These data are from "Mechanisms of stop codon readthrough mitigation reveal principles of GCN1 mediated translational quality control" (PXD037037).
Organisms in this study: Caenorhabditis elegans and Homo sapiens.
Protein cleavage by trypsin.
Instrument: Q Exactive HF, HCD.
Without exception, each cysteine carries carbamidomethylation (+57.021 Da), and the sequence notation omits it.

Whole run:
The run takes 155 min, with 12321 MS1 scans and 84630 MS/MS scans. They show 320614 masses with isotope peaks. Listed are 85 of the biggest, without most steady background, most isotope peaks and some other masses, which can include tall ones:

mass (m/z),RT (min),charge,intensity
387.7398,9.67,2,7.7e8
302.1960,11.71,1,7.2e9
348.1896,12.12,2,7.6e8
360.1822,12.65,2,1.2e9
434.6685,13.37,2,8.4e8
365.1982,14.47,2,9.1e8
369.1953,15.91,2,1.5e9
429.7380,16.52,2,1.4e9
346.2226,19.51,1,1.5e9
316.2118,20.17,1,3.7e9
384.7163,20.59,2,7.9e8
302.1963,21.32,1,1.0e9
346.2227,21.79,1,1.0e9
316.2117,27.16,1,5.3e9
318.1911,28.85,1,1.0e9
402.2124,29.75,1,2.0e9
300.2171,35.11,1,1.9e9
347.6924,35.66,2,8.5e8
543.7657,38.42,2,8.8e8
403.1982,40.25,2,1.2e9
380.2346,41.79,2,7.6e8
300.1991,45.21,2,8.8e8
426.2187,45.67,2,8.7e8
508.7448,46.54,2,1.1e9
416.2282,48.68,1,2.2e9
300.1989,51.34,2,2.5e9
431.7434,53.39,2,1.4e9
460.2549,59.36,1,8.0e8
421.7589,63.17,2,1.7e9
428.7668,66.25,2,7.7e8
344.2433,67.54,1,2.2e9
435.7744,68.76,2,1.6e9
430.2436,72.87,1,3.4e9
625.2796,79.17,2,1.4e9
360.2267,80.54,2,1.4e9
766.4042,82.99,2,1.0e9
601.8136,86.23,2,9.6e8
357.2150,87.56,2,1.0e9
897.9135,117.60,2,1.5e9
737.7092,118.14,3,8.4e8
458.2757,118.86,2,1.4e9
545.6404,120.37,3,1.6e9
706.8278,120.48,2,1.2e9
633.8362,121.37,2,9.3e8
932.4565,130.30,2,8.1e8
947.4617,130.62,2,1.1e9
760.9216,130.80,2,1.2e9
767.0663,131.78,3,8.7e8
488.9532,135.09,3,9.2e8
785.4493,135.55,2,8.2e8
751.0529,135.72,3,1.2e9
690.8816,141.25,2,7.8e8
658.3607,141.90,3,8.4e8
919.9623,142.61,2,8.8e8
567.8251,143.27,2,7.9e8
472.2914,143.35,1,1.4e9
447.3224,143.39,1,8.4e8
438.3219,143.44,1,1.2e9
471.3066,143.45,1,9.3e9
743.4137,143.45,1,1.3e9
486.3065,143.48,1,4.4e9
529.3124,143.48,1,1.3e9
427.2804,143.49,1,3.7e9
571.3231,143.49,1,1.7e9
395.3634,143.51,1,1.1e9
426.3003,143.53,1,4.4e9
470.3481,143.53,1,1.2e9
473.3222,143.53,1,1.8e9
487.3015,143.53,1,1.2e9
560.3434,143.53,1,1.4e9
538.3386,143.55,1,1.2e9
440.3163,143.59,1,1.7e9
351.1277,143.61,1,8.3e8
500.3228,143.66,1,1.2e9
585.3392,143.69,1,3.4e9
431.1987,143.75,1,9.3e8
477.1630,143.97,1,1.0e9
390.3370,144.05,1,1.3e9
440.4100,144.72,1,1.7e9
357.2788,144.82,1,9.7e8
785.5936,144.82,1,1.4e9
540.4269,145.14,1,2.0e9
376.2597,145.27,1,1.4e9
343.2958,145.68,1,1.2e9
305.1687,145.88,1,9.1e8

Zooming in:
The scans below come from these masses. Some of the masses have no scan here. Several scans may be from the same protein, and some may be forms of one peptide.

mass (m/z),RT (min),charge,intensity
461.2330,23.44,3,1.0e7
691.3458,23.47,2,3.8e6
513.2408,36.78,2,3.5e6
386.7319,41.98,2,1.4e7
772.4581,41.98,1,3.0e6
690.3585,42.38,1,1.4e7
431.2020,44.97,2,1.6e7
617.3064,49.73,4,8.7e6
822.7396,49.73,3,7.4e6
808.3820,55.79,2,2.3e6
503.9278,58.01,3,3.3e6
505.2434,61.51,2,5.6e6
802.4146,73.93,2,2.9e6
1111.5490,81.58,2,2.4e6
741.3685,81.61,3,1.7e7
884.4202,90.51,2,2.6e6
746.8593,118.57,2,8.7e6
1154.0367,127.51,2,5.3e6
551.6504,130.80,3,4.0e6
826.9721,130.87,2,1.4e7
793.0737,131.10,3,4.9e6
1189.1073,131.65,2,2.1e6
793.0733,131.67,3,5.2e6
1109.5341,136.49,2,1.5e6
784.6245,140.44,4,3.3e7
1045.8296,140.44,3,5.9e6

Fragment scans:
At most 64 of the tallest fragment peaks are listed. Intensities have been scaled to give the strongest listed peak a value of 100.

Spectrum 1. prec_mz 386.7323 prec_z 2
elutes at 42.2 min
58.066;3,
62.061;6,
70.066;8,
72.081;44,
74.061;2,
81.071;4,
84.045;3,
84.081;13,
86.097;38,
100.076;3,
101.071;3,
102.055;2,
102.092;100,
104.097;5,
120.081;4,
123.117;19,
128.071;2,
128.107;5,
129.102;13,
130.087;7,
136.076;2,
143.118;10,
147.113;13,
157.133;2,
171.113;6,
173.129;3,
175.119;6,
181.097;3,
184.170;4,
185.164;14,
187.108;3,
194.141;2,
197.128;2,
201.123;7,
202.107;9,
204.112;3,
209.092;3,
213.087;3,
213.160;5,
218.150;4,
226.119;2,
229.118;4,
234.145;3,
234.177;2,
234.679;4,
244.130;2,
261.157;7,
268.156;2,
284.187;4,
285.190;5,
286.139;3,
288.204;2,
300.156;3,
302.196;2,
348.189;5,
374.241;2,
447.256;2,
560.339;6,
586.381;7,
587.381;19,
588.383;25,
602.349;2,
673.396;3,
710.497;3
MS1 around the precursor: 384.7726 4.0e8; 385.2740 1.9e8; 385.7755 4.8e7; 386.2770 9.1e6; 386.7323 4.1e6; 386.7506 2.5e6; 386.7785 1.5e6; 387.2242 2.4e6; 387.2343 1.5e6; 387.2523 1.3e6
Peak labels: imm(V) (72.081) | imm(K-NH3) (84.081) | imm(L/I) (86.097) | y1-H2O (129.102) | y1-NH3 (130.087) | a2 (143.118) | y1 (147.113) | b2 (171.113) | y2-NH3 (244.130) | y2 (261.157) | b3 (286.139) | internal-ADL (300.156) | y3 (374.241) | y5 (602.349) | y6 (673.396)
Best match: VADLINK, 0.99

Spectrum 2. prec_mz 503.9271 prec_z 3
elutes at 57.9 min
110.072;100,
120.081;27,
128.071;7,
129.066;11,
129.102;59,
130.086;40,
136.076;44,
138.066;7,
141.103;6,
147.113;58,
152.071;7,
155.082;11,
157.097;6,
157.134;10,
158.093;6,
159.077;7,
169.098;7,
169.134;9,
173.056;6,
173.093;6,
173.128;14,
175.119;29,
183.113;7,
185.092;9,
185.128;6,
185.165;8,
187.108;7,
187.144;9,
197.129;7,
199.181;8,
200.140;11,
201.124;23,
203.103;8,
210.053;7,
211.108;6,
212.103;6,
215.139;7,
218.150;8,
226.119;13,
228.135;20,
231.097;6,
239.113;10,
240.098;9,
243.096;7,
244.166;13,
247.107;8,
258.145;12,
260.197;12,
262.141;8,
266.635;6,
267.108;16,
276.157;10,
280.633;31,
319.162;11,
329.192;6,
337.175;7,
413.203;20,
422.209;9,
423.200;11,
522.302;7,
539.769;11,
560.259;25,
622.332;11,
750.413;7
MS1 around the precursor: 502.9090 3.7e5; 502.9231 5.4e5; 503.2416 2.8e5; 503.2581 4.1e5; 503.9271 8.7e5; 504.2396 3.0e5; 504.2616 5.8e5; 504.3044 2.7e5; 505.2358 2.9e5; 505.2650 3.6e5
Peak labels: imm(H) (110.072) | y1-H2O (129.102) | y1-NH3 (130.086) | y1 (147.113) | b4(2+) (212.103) | a2 (239.113) | y2 (262.141) | b2 (267.108) | y3 (319.162) | b4 (423.200) | b10(2+) (539.769) | y12(2+) (622.332)
Best match: HEGVERDLAALGDK, 0.90

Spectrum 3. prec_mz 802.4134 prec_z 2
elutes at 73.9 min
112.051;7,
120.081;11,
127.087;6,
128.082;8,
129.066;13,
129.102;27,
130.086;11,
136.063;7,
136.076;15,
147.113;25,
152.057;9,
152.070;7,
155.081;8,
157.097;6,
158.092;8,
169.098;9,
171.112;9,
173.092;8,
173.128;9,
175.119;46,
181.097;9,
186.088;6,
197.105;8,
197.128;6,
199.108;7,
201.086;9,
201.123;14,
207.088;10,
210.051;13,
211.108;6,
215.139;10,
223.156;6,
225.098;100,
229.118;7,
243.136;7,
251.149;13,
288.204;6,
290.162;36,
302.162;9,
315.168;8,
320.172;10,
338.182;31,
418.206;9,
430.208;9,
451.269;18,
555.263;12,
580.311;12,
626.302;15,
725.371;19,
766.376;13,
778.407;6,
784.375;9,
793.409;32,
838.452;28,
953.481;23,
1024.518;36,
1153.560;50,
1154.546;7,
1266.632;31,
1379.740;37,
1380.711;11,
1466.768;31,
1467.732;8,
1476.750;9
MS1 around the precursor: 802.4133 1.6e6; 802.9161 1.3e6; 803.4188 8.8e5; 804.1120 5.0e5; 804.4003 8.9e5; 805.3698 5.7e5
Peak labels: y1-NH3 (158.092) | internal-VA (171.112) | internal-EA-CO (173.092) | internal-SL-CO (173.128) | y1 (175.119) | a2 (197.105) | internal-EA (201.086) | internal-SL (201.123) | b2-H2O (207.088) | internal-LE-CO (215.139) | b2 (225.098) | internal-DI (229.118) | internal-LE (243.136) | b3-H2O (320.172) | b3 (338.182) | y3 (418.206) | b4 (451.269) | y4 (555.263) | b5 (580.311) | y5 (626.302) | y6 (725.371) | b7 (766.376) | precursor-H2O(2+) (793.409) | y7 (838.452) | y8 (953.481) | y9 (1024.518) | y10 (1153.560) | y11 (1266.632) | y12 (1379.740) | y13 (1466.768)
Best match: HSLLEADIVAHQDR, 0.99

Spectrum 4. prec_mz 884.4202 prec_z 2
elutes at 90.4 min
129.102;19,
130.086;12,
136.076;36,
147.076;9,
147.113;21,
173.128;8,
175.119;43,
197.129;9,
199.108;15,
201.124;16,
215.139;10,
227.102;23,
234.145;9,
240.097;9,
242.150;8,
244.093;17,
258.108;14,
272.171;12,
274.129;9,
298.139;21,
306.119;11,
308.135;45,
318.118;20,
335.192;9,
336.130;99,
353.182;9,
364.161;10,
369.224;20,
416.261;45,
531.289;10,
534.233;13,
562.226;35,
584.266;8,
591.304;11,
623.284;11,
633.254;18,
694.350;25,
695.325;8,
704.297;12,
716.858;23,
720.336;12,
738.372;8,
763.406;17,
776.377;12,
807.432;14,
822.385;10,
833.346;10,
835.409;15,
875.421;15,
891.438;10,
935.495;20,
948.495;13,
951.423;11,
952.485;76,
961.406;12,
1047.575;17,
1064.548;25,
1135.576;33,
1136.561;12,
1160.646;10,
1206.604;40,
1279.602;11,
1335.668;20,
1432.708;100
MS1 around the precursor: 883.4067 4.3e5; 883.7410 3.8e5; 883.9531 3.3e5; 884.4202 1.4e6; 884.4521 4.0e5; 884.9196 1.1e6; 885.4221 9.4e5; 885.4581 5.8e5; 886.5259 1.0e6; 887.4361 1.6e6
Peak labels: imm(Y) (136.076) | y1 (175.119) | internal-PE-CO (199.108) | internal-PE (227.102) | internal-EQ-H2O (240.097) | internal-QI (242.150) | internal-EQ (258.108) | internal-PEA (298.139) | a3 (308.135) | b3-H2O (318.118) | b3 (336.130) | internal-HPE (364.161) | y3 (416.261) | y4 (531.289) | a5 (534.233) | b5 (562.226) | b6 (633.254) | y5 (694.350) | b7 (704.297) | y12(2+) (716.858) | y13-H2O(2+) (776.377) | y6 (807.432) | b8 (833.346) | precursor-H2O(2+) (875.421) | y7 (935.495) | b9 (961.406) | y8 (1064.548) | y9 (1135.576) | y10 (1206.604) | y11 (1335.668) | y12 (1432.708)
Best match: (-17.03)-QSHPEAAEQIYDLQR, 0.99

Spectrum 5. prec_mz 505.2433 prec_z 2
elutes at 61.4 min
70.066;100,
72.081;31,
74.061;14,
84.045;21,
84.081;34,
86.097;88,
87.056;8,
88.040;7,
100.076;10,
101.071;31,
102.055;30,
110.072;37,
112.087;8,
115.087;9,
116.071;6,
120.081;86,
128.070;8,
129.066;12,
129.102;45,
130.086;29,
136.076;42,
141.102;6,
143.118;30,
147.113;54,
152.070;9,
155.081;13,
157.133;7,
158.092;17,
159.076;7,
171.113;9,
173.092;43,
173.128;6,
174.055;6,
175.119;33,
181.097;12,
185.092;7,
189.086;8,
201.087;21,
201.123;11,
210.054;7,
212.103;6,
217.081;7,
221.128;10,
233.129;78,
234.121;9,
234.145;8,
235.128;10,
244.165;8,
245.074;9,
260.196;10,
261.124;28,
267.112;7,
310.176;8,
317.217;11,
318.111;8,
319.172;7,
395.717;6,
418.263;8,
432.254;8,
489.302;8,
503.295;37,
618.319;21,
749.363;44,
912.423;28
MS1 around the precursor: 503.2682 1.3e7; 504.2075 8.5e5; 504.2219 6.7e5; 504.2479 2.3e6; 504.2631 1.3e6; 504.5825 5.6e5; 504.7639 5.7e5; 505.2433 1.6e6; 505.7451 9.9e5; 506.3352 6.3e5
Peak labels: imm(P) (70.066) | imm(L/I) (86.097) | imm(D) (88.040) | imm(R-NH3) (112.087) | imm(Y) (136.076) | y1-NH3 (158.092) | y1 (175.119) | a2 (233.129) | b2 (261.124) | internal-MDA (318.111) | y3 (319.172) | y4 (432.254) | y5 (503.295) | y6 (618.319) | y7 (749.363) | y8 (912.423)
Best match: PYMDAISGR, 0.99

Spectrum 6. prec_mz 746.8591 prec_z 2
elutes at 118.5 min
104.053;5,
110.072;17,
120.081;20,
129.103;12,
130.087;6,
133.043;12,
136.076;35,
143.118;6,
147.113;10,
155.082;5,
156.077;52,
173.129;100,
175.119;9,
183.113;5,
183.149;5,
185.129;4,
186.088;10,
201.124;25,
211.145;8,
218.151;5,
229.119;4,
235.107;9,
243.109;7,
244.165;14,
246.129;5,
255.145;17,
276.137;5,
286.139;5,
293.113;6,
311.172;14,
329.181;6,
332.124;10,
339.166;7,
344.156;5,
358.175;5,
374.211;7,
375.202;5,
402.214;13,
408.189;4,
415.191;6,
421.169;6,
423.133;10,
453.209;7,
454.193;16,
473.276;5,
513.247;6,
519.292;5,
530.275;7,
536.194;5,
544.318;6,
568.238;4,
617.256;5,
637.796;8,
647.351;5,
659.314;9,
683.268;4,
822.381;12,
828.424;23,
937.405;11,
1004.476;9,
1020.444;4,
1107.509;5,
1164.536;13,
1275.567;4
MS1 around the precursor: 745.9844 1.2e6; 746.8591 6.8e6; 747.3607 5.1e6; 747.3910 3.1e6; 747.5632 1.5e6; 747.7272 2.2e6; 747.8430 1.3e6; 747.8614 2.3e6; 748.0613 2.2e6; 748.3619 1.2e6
Peak labels: imm(H) (110.072) | imm(F) (120.081) | imm(Y) (136.076) | y1 (156.077) | a2 (173.129) | b2-H2O (183.113) | internal-QG (186.088) | b2 (201.124) | internal-LD (229.119) | internal-QGG (243.109) | y2 (255.145) | internal-QF (276.137) | internal-GLD (286.139) | internal-YE (293.113) | b3-H2O (311.172) | b3 (329.181) | internal-QFV (375.202) | y3 (402.214) | internal-YEQ (421.169) | y4-NH3 (513.247) | y4 (530.275) | internal-YEQF (568.238) | y11-H2O(2+) (637.796) | y5 (659.314) | y6 (822.381) | y7 (937.405) | y9 (1107.509) | y10 (1164.536) | y11-NH3 (1275.567)
Best match: SIQGGLDYEQFVH, 0.99

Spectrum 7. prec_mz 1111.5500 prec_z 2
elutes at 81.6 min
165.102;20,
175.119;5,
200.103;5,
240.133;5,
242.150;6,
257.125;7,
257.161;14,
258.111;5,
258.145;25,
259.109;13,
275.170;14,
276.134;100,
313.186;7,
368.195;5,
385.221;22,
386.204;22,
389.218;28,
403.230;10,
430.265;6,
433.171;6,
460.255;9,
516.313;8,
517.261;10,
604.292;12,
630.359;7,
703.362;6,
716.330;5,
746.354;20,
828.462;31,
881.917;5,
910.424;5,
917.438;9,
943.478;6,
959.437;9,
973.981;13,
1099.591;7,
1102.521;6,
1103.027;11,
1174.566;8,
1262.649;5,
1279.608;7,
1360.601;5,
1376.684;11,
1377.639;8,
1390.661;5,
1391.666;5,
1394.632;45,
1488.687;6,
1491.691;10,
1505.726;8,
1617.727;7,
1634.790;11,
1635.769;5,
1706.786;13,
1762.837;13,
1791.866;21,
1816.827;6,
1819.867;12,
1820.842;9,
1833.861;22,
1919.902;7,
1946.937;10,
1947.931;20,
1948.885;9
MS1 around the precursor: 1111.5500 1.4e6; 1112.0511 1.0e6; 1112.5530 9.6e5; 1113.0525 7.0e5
Peak labels: internal-AQ (200.103) | internal-QI (242.150) | internal-QQ (257.125) | y2-H2O (257.161) | y2-NH3 (258.145) | b2-NH3 (259.109) | y2 (275.170) | b2 (276.134) | internal-QIA (313.186) | y3-H2O (385.221) | y3-NH3 (386.204) | b3 (389.218) | y3 (403.230) | b4 (460.255) | y4 (516.313) | y5 (630.359) | b12(2+) (746.354) | y7 (828.462) | y14(2+) (881.917) | b15(2+) (910.424) | y15(2+) (917.438) | y8 (943.478) | y16(2+) (973.981) | y9 (1099.591) | precursor-H2O(2+) (1102.521) | precursor-NH3(2+) (1103.027) | y10 (1262.649) | b10 (1279.608) | y11 (1376.684) | b11 (1394.632) | y12-NH3 (1488.687) | b12 (1491.691) | y12 (1505.726) | y13-NH3 (1617.727) | y13 (1634.790) | b14 (1706.786) | y14 (1762.837) | a15 (1791.866) | y15-NH3 (1816.827) | b15 (1819.867) | y15 (1833.861) | y16 (1946.937) | b16 (1947.931)
Best match: FQIAQEENYRDPTNIQQK, 0.99

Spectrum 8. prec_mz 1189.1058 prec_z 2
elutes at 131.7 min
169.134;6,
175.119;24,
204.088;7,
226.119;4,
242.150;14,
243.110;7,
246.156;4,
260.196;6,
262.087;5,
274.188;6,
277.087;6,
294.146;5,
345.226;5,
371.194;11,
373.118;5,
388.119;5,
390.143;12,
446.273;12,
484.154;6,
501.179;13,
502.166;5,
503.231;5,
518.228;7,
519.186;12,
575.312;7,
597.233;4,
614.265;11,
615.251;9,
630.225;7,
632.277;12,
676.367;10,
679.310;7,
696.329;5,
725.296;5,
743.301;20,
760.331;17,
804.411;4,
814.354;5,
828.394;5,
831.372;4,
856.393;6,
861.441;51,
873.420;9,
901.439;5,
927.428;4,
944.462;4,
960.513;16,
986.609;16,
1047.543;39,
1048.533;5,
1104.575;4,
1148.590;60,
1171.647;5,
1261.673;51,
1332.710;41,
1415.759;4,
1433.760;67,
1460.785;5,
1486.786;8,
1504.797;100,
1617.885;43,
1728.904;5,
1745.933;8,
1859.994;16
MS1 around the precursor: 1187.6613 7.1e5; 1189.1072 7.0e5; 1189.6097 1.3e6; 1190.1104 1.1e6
Peak labels: y1 (175.119) | b2 (242.150) | internal-NQ (243.110) | internal-M(+15.99)N (262.087) | y2 (274.188) | internal-EM(+15.99) (277.087) | y3 (345.226) | b3 (371.194) | internal-M(+15.99)NQ (390.143) | y4 (446.273) | internal-M(+15.99)NQI (503.231) | b4 (518.228) | internal-QEM(+15.99)N (519.186) | y5 (575.312) | b5-H2O (614.265) | b5-NH3 (615.251) | b5 (632.277) | y6 (676.367) | b6-CH4SO (696.329) | b6-NH3 (743.301) | b6 (760.331) | y7 (804.411) | b7-NH3 (856.393) | y8 (861.441) | b7 (873.420) | b8-NH3 (927.428) | b8 (944.462) | y9 (960.513) | y10 (1047.543) | y11 (1148.590) | y12 (1261.673) | y13 (1332.710) | y14-H2O (1415.759) | y14 (1433.760) | y15-H2O (1486.786) | y15 (1504.797) | y16 (1617.885) | y17-NH3 (1728.904) | y17 (1745.933) | y18 (1859.994)
Best match: LQEM(+15.99)NQIATALTSVGQTETAVR, 0.99

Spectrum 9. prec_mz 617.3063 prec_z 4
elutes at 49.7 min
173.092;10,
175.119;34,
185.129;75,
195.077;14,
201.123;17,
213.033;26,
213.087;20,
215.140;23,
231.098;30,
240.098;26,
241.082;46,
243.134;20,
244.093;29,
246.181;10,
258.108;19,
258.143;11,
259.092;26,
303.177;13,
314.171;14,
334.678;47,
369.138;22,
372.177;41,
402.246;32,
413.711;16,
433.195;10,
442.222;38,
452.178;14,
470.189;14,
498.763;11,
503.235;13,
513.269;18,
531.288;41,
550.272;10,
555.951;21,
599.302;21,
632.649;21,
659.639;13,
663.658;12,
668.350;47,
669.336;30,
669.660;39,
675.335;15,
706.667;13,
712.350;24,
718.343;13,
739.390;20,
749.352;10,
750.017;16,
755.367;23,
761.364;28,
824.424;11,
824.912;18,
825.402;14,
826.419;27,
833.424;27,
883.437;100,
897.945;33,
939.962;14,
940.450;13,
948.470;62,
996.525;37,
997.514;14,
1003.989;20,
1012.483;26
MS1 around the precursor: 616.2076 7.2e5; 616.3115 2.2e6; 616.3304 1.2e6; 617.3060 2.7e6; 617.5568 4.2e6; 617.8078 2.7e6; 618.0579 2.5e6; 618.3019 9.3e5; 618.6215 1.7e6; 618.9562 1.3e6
Peak labels: y1 (175.119) | b2 (185.129) | internal-TE-H2O (213.087) | internal-LE-CO (215.140) | internal-TE (231.098) | internal-EQ-H2O (240.098) | internal-EE-H2O (241.082) | internal-LE (243.134) | internal-EQ (258.108) | internal-LGS (258.143) | internal-EE (259.092) | y2 (303.177) | b3 (314.171) | y5(2+) (334.678) | internal-LEE (372.177) | y3 (402.246) | y7(2+) (413.711) | y8(2+) (442.222) | y9(2+) (498.763) | y13(3+) (513.269) | y4 (531.288) | y14(3+) (555.951) | y16(3+) (632.649) | y5 (668.350) | y17(3+) (675.335) | y18(3+) (718.343) | y6 (739.390) | y19(3+) (761.364) | y14-H2O(2+) (824.424) | y14-NH3(2+) (824.912) | y7 (826.419) | y14(2+) (833.424) | y8 (883.437) | y15(2+) (897.945) | y16-NH3(2+) (939.962) | y16(2+) (948.470) | y9 (996.525) | y17-NH3(2+) (1003.989)
Best match: ALEEQTEQREQQLGSAHEVQR, 0.99

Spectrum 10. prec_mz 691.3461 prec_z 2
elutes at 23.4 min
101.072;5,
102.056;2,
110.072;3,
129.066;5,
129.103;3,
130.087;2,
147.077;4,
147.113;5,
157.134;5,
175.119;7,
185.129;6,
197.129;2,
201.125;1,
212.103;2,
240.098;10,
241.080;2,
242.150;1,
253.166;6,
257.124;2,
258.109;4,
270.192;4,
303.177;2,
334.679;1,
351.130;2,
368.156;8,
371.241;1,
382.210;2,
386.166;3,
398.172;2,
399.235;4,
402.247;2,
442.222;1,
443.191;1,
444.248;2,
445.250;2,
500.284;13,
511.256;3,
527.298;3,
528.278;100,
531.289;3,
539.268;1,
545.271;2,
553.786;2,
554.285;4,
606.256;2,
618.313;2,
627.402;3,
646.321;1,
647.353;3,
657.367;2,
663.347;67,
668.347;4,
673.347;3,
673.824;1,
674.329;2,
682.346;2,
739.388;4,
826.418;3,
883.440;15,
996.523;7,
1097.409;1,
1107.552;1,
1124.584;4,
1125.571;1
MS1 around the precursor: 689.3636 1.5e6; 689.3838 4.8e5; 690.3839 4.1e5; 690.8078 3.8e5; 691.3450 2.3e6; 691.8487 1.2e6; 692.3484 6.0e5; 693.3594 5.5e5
Compared with scan 9, the neutral mass is about 1084.52 Da lighter. Shared peaks include scan 9's y3, y4, y5, y6, y7, y8, y8(2+) and y9.
Peak labels: imm(Q) (101.072) | a1 (102.056) | imm(H) (110.072) | y1 (175.119) | b2-H2O (240.098) | b2-NH3 (241.080) | b2 (258.109) | y2 (303.177) | b3-H2O (368.156) | b3 (386.166) | y3 (402.247) | y8(2+) (442.222) | y4 (531.289) | y10-H2O(2+) (553.786) | y10-NH3(2+) (554.285) | y11-NH3(2+) (618.313) | y5 (668.347) | precursor-H2O(2+) (682.346) | y6 (739.388) | y7 (826.418) | y8 (883.440) | y9 (996.523) | y10-NH3 (1107.552) | y10 (1124.584)
Best match: EQQLGSAHEVQR, 0.99

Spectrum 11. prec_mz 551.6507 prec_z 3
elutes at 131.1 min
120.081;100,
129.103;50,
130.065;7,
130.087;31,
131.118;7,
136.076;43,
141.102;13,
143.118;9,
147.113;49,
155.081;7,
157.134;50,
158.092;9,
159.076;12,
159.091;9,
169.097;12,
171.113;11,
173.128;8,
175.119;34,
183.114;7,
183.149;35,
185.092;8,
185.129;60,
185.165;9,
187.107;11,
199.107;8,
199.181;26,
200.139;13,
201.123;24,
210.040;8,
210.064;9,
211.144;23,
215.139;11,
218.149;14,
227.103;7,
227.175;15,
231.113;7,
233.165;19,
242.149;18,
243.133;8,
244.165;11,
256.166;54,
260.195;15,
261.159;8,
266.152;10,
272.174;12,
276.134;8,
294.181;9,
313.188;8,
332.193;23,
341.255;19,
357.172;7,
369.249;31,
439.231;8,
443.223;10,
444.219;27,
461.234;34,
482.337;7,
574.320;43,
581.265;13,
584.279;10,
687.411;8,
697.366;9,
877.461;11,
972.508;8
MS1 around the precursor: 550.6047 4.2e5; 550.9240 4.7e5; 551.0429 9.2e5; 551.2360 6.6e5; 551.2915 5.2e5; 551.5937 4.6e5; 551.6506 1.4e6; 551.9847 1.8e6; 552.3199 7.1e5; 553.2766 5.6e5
Peak labels: y1-H2O (129.103) | y1-NH3 (130.087) | y1 (147.113) | a2 (157.134) | b2 (185.129) | y2-H2O (200.139) | y2-NH3 (201.123) | y2 (218.149) | b3 (256.166) | internal-IQA (313.188) | y3 (332.193) | a4 (341.255) | b4 (369.249) | y4-H2O (443.223) | y4 (461.234) | b5 (482.337) | y5 (574.320) | y6 (687.411) | y9 (972.508)
Best match: IAAIIQAGNNLIENAK, 0.99

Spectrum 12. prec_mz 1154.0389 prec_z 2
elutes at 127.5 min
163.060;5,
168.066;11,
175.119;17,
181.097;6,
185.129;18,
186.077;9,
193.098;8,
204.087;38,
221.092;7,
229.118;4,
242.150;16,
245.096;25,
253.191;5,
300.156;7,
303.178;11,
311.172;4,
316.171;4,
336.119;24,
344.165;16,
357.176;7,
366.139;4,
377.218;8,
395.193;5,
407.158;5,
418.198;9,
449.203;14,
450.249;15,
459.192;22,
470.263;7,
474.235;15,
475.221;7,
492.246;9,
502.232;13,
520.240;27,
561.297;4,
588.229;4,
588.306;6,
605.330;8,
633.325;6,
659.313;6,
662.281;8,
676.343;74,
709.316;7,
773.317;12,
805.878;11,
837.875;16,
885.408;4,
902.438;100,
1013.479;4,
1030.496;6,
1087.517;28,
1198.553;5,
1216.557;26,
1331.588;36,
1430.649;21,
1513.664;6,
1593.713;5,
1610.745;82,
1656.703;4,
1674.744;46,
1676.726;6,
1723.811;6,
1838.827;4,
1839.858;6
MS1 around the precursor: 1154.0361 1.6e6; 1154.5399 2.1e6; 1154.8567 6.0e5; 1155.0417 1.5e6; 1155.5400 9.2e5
Peak labels: y1 (175.119) | b2 (185.129) | internal-GY-CO (193.098) | internal-GY (221.092) | internal-DL (229.118) | b3 (242.150) | internal-PM(+15.99) (245.096) | y2 (303.178) | internal-GYD (336.119) | internal-PM(+15.99)V (344.165) | internal-LGYD (449.203) | y3 (450.249) | internal-PM(+15.99)VD (459.192) | a5 (492.246) | b5-H2O (502.232) | b5 (520.240) | a6 (605.330) | b6 (633.325) | y5-NH3 (659.313) | y5 (676.343) | y14-CH4SO(2+) (805.878) | y14(2+) (837.875) | y7-NH3 (885.408) | y7 (902.438) | y8-NH3 (1013.479) | y8 (1030.496) | y9 (1087.517) | y10-H2O (1198.553) | y10 (1216.557) | y11 (1331.588) | y12 (1430.649) | y14-CH4SO (1610.745) | y14 (1674.744)
Best match: ALGYDLPM(+15.99)VDEGQPEPEFQR, 0.99

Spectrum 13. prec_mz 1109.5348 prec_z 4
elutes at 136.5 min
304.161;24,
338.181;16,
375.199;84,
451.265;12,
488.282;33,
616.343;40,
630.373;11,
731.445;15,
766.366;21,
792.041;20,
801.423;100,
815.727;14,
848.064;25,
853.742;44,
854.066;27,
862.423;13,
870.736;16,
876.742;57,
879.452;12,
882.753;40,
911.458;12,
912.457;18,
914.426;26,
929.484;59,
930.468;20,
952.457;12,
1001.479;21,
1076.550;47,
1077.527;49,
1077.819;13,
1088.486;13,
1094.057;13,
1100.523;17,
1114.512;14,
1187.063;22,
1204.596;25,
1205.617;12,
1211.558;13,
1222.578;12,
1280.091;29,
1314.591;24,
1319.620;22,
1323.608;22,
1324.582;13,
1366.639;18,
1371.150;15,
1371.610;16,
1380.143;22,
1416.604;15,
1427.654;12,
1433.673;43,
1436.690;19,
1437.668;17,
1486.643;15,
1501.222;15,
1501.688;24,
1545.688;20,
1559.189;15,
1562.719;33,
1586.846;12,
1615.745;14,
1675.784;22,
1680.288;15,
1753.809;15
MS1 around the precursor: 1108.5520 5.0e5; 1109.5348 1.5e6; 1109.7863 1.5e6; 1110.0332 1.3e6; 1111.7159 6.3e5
Peak labels: y2 (304.161) | b3 (338.181) | y3 (375.199) | b4 (451.265) | y4 (488.282) | y5 (616.343) | b7 (766.366) | y7 (801.423) | b23(3+) (853.742) | b8 (879.452) | b24(3+) (882.753) | y8-H2O (911.458) | y8-NH3 (912.457) | y8 (929.484) | b18(2+) (1001.479) | y9 (1076.550) | b29(3+) (1077.527) | b20-NH3(2+) (1114.512) | b21(2+) (1187.063) | y10 (1204.596) | b22(2+) (1222.578) | b23(2+) (1280.091) | b24-H2O(2+) (1314.591) | y11 (1319.620) | b24(2+) (1323.608) | y24-H2O(2+) (1366.639) | b25-H2O(2+) (1371.150) | b25(2+) (1380.143) | y12 (1433.673) | b26(2+) (1436.690) | b27(2+) (1501.222) | y13-NH3 (1545.688) | y13 (1562.719) | b29(2+) (1615.745) | y14 (1675.784)
Best match: HSLLEADIVAHQDRVGEMNEQADSLLENDQFQGQQIAER selected as M+1, 0.99

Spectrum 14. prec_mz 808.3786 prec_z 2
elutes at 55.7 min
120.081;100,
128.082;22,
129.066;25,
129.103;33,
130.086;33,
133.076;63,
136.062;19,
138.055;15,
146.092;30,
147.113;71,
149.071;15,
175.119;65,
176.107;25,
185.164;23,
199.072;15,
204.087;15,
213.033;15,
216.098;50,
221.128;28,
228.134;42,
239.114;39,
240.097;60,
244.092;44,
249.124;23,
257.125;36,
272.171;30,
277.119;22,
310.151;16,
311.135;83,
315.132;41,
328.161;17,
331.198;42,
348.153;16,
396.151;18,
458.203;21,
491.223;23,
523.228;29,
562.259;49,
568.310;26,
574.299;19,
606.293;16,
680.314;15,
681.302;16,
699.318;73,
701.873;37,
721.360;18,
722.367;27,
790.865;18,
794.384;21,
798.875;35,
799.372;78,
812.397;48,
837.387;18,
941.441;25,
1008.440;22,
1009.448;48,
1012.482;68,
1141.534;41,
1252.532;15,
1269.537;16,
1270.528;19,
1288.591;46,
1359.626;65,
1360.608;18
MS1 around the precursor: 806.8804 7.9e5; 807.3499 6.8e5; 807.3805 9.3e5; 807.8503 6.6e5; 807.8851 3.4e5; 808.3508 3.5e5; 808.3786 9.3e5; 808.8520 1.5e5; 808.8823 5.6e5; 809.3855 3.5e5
Peak labels: imm(F) (120.081) | y1 (175.119) | b2-H2O (239.114) | b2-NH3 (240.097) | internal-FE-CO (249.124) | b2 (257.125) | internal-FE (277.119) | b3-H2O (310.151) | b3-NH3 (311.135) | b3 (328.161) | internal-AFE (348.153) | b4-NH3 (458.203) | y4 (491.223) | y5 (562.259) | y12(2+) (680.314) | y6-H2O (681.302) | y6 (699.318) | y7-H2O (794.384) | precursor-H2O(2+) (799.372) | y7 (812.397) | y8 (941.441) | y9 (1012.482) | y10 (1141.534) | y11 (1288.591) | y12 (1359.626)
Best match: QQAFEAELHANSDR, 0.99

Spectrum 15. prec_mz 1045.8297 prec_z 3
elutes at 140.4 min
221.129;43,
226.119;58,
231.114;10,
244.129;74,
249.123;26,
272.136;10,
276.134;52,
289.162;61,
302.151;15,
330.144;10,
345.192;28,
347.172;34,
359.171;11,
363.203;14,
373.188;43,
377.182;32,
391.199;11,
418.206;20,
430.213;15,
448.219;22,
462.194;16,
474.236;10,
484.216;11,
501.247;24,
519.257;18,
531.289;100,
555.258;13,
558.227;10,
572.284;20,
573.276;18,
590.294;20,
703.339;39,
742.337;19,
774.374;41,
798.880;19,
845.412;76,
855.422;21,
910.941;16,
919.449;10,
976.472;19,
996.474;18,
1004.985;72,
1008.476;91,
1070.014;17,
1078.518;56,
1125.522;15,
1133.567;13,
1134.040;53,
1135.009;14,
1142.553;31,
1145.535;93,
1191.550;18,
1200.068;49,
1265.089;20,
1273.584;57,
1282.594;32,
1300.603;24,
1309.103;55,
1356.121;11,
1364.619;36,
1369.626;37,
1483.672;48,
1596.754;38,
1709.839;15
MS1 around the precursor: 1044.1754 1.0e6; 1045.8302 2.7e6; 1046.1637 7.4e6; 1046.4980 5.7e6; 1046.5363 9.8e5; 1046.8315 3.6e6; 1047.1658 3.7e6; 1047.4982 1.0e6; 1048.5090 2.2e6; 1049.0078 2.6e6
Peak labels: internal-TF-CO (221.129) | b3-H2O (226.119) | internal-TF-H2O (231.114) | b3 (244.129) | internal-TF (249.123) | y2-NH3 (272.136) | internal-FQ (276.134) | y2 (289.162) | internal-FQA (347.172) | internal-TFQ-H2O (359.171) | a4 (363.203) | b4-H2O (373.188) | internal-TFQ (377.182) | b4 (391.199) | y3 (418.206) | internal-ATFQ (448.219) | b5-H2O (501.247) | b5 (519.257) | y4 (531.289) | b6-H2O (572.284) | y10(2+) (573.276) | b6 (590.294) | y6 (703.339) | y13(2+) (742.337) | y7 (774.374) | y14(2+) (798.880) | y8 (845.412) | y15(2+) (855.422) | y16-NH3(2+) (910.941) | y16(2+) (919.449) | y17(2+) (976.472) | y18-NH3(2+) (996.474) | y18(2+) (1004.985) | y9 (1008.476) | y19-NH3(2+) (1070.014) | y19(2+) (1078.518) | y20-NH3(2+) (1134.040) | y20(2+) (1142.553) | y10 (1145.535) | y21-NH3(2+) (1191.550) | y21(2+) (1200.068) | y22-NH3(2+) (1265.089) | y11 (1282.594) | y23-NH3(2+) (1300.603) | y23(2+) (1309.103) | y24-NH3(2+) (1364.619) | y12 (1369.626) | y13 (1483.672) | y14 (1596.754) | y15 (1709.839)
Best match: AATFQAFDQFGNQLLNSHHYAAGDIENR, 0.99

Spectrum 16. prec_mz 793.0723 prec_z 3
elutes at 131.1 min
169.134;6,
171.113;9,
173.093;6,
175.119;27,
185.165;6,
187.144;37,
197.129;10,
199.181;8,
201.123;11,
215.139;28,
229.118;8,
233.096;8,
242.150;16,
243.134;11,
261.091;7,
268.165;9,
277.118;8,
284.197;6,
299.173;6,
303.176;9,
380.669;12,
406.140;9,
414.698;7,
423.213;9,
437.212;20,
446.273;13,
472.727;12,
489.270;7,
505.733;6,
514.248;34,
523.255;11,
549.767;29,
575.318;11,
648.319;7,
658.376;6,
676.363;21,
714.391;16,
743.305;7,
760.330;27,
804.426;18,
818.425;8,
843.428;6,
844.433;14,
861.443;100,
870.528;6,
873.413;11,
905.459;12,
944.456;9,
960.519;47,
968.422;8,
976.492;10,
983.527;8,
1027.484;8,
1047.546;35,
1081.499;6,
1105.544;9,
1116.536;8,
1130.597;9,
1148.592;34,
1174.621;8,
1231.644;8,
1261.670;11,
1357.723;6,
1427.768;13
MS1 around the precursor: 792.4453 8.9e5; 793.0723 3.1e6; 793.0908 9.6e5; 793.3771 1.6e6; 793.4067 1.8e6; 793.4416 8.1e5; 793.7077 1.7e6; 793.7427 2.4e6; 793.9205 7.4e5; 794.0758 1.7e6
Same neutral mass as scan 8, at another charge. Shared peaks include that scan's y5, y6, y7, y8, y9, y10, y11 and y12.
Peak labels: internal-AV (171.113) | internal-AT (173.093) | y1 (175.119) | internal-LT-CO (187.144) | internal-LT-H2O (197.129) | internal-LT (215.139) | b2 (242.150) | y4 (446.273) | y5 (575.318) | y6 (676.363) | b6-NH3 (743.305) | b6 (760.330) | y7 (804.426) | y8-H2O (843.428) | y8 (861.443) | b7 (873.413) | b8 (944.456) | y9 (960.519) | b9-H2O (1027.484) | y10 (1047.546) | b10 (1116.536) | y11 (1148.592) | y12 (1261.670)
Best match: LQEM(+15.99)NQIATALTSVGQTETAVR, 0.99

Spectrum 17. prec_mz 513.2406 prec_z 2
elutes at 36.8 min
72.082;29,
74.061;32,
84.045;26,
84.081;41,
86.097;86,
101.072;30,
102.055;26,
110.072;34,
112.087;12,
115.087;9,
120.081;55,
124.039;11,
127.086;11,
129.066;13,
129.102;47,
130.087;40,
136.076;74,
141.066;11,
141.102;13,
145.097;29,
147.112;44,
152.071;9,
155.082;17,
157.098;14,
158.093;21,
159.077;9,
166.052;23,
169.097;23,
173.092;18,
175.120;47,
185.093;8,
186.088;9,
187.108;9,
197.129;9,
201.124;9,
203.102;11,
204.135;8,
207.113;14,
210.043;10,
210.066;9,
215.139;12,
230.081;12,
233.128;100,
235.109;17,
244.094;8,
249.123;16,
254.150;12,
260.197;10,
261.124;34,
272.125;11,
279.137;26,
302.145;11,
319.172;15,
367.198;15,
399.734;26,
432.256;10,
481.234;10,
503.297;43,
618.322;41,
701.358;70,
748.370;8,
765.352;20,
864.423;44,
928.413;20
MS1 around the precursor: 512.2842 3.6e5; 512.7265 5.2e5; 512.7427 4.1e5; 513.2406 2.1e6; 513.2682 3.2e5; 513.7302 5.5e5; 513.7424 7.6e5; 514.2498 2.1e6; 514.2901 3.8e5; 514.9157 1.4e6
Relative to scan 5, the neutral mass is about 15.99 Da heavier. The peaks in common include scan 5's b2, y1, y3, y4, y5 and y6. Moved by the same mass: scan 5's y7 to 765.352, y8 to 928.413.
Peak labels: imm(L/I) (86.097) | imm(R-NH3) (112.087) | imm(Y) (136.076) | y1-NH3 (158.093) | y1 (175.120) | a2 (233.128) | b2 (261.124) | y3-NH3 (302.145) | y3 (319.172) | y4 (432.256) | y5 (503.297) | y6 (618.322) | y7-CH4SO (701.358) | y7 (765.352) | y8-CH4SO (864.423) | y8 (928.413)
Best match: PYM(+15.99)DAISGR, 0.99

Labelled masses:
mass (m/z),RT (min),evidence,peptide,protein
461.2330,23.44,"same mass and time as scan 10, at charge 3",EQQLGSAHEVQR,spc-1
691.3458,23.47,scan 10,EQQLGSAHEVQR,spc-1
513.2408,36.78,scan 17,PYM(+15.99)DAISGR,spc-1
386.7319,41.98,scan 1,VADLINK,spc-1
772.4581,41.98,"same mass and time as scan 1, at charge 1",VADLINK,spc-1
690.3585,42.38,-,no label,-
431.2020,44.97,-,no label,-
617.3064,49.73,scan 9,ALEEQTEQREQQLGSAHEVQR,spc-1
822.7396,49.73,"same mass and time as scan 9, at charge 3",ALEEQTEQREQQLGSAHEVQR,spc-1
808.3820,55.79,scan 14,QQAFEAELHANSDR,spc-1
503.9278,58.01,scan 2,HEGVERDLAALGDK,spc-1
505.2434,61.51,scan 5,PYMDAISGR,spc-1
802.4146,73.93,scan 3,HSLLEADIVAHQDR,spc-1
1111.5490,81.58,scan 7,FQIAQEENYRDPTNIQQK,spc-1
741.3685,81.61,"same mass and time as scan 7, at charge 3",FQIAQEENYRDPTNIQQK,spc-1
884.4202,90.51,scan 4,(-17.03)-QSHPEAAEQIYDLQR,spc-1
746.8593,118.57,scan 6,SIQGGLDYEQFVH,spc-1
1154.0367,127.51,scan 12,ALGYDLPM(+15.99)VDEGQPEPEFQR,spc-1
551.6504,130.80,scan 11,IAAIIQAGNNLIENAK,spc-1
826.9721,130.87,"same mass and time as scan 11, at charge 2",IAAIIQAGNNLIENAK,spc-1
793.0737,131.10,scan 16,LQEM(+15.99)NQIATALTSVGQTETAVR,spc-1
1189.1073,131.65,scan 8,LQEM(+15.99)NQIATALTSVGQTETAVR,spc-1
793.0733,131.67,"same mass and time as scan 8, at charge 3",LQEM(+15.99)NQIATALTSVGQTETAVR,spc-1
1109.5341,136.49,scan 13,HSLLEADIVAHQDRVGEMNEQADSLLENDQFQGQQIAER selected as M+1,spc-1
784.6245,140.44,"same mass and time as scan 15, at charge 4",AATFQAFDQFGNQLLNSHHYAAGDIENR,spc-1
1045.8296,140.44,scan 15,AATFQAFDQFGNQLLNSHHYAAGDIENR,spc-1

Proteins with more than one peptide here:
- Scans 1, 2, 3, 4, 5, 6, 7, 8, 9, 10, 11, 12, 13, 14, 15, 16 and 17: 15 peptides of Spectrin alpha chain (spc-1, G4S034). These scans cover residues 1141-1162, 1176-1196, 1234-1247, 1260-1274, 1351-1378, 1528-1545, 1549-1578, 1657-1695, 1886-1892, 2308-2327 and 2401-2422 of its 2427 residues.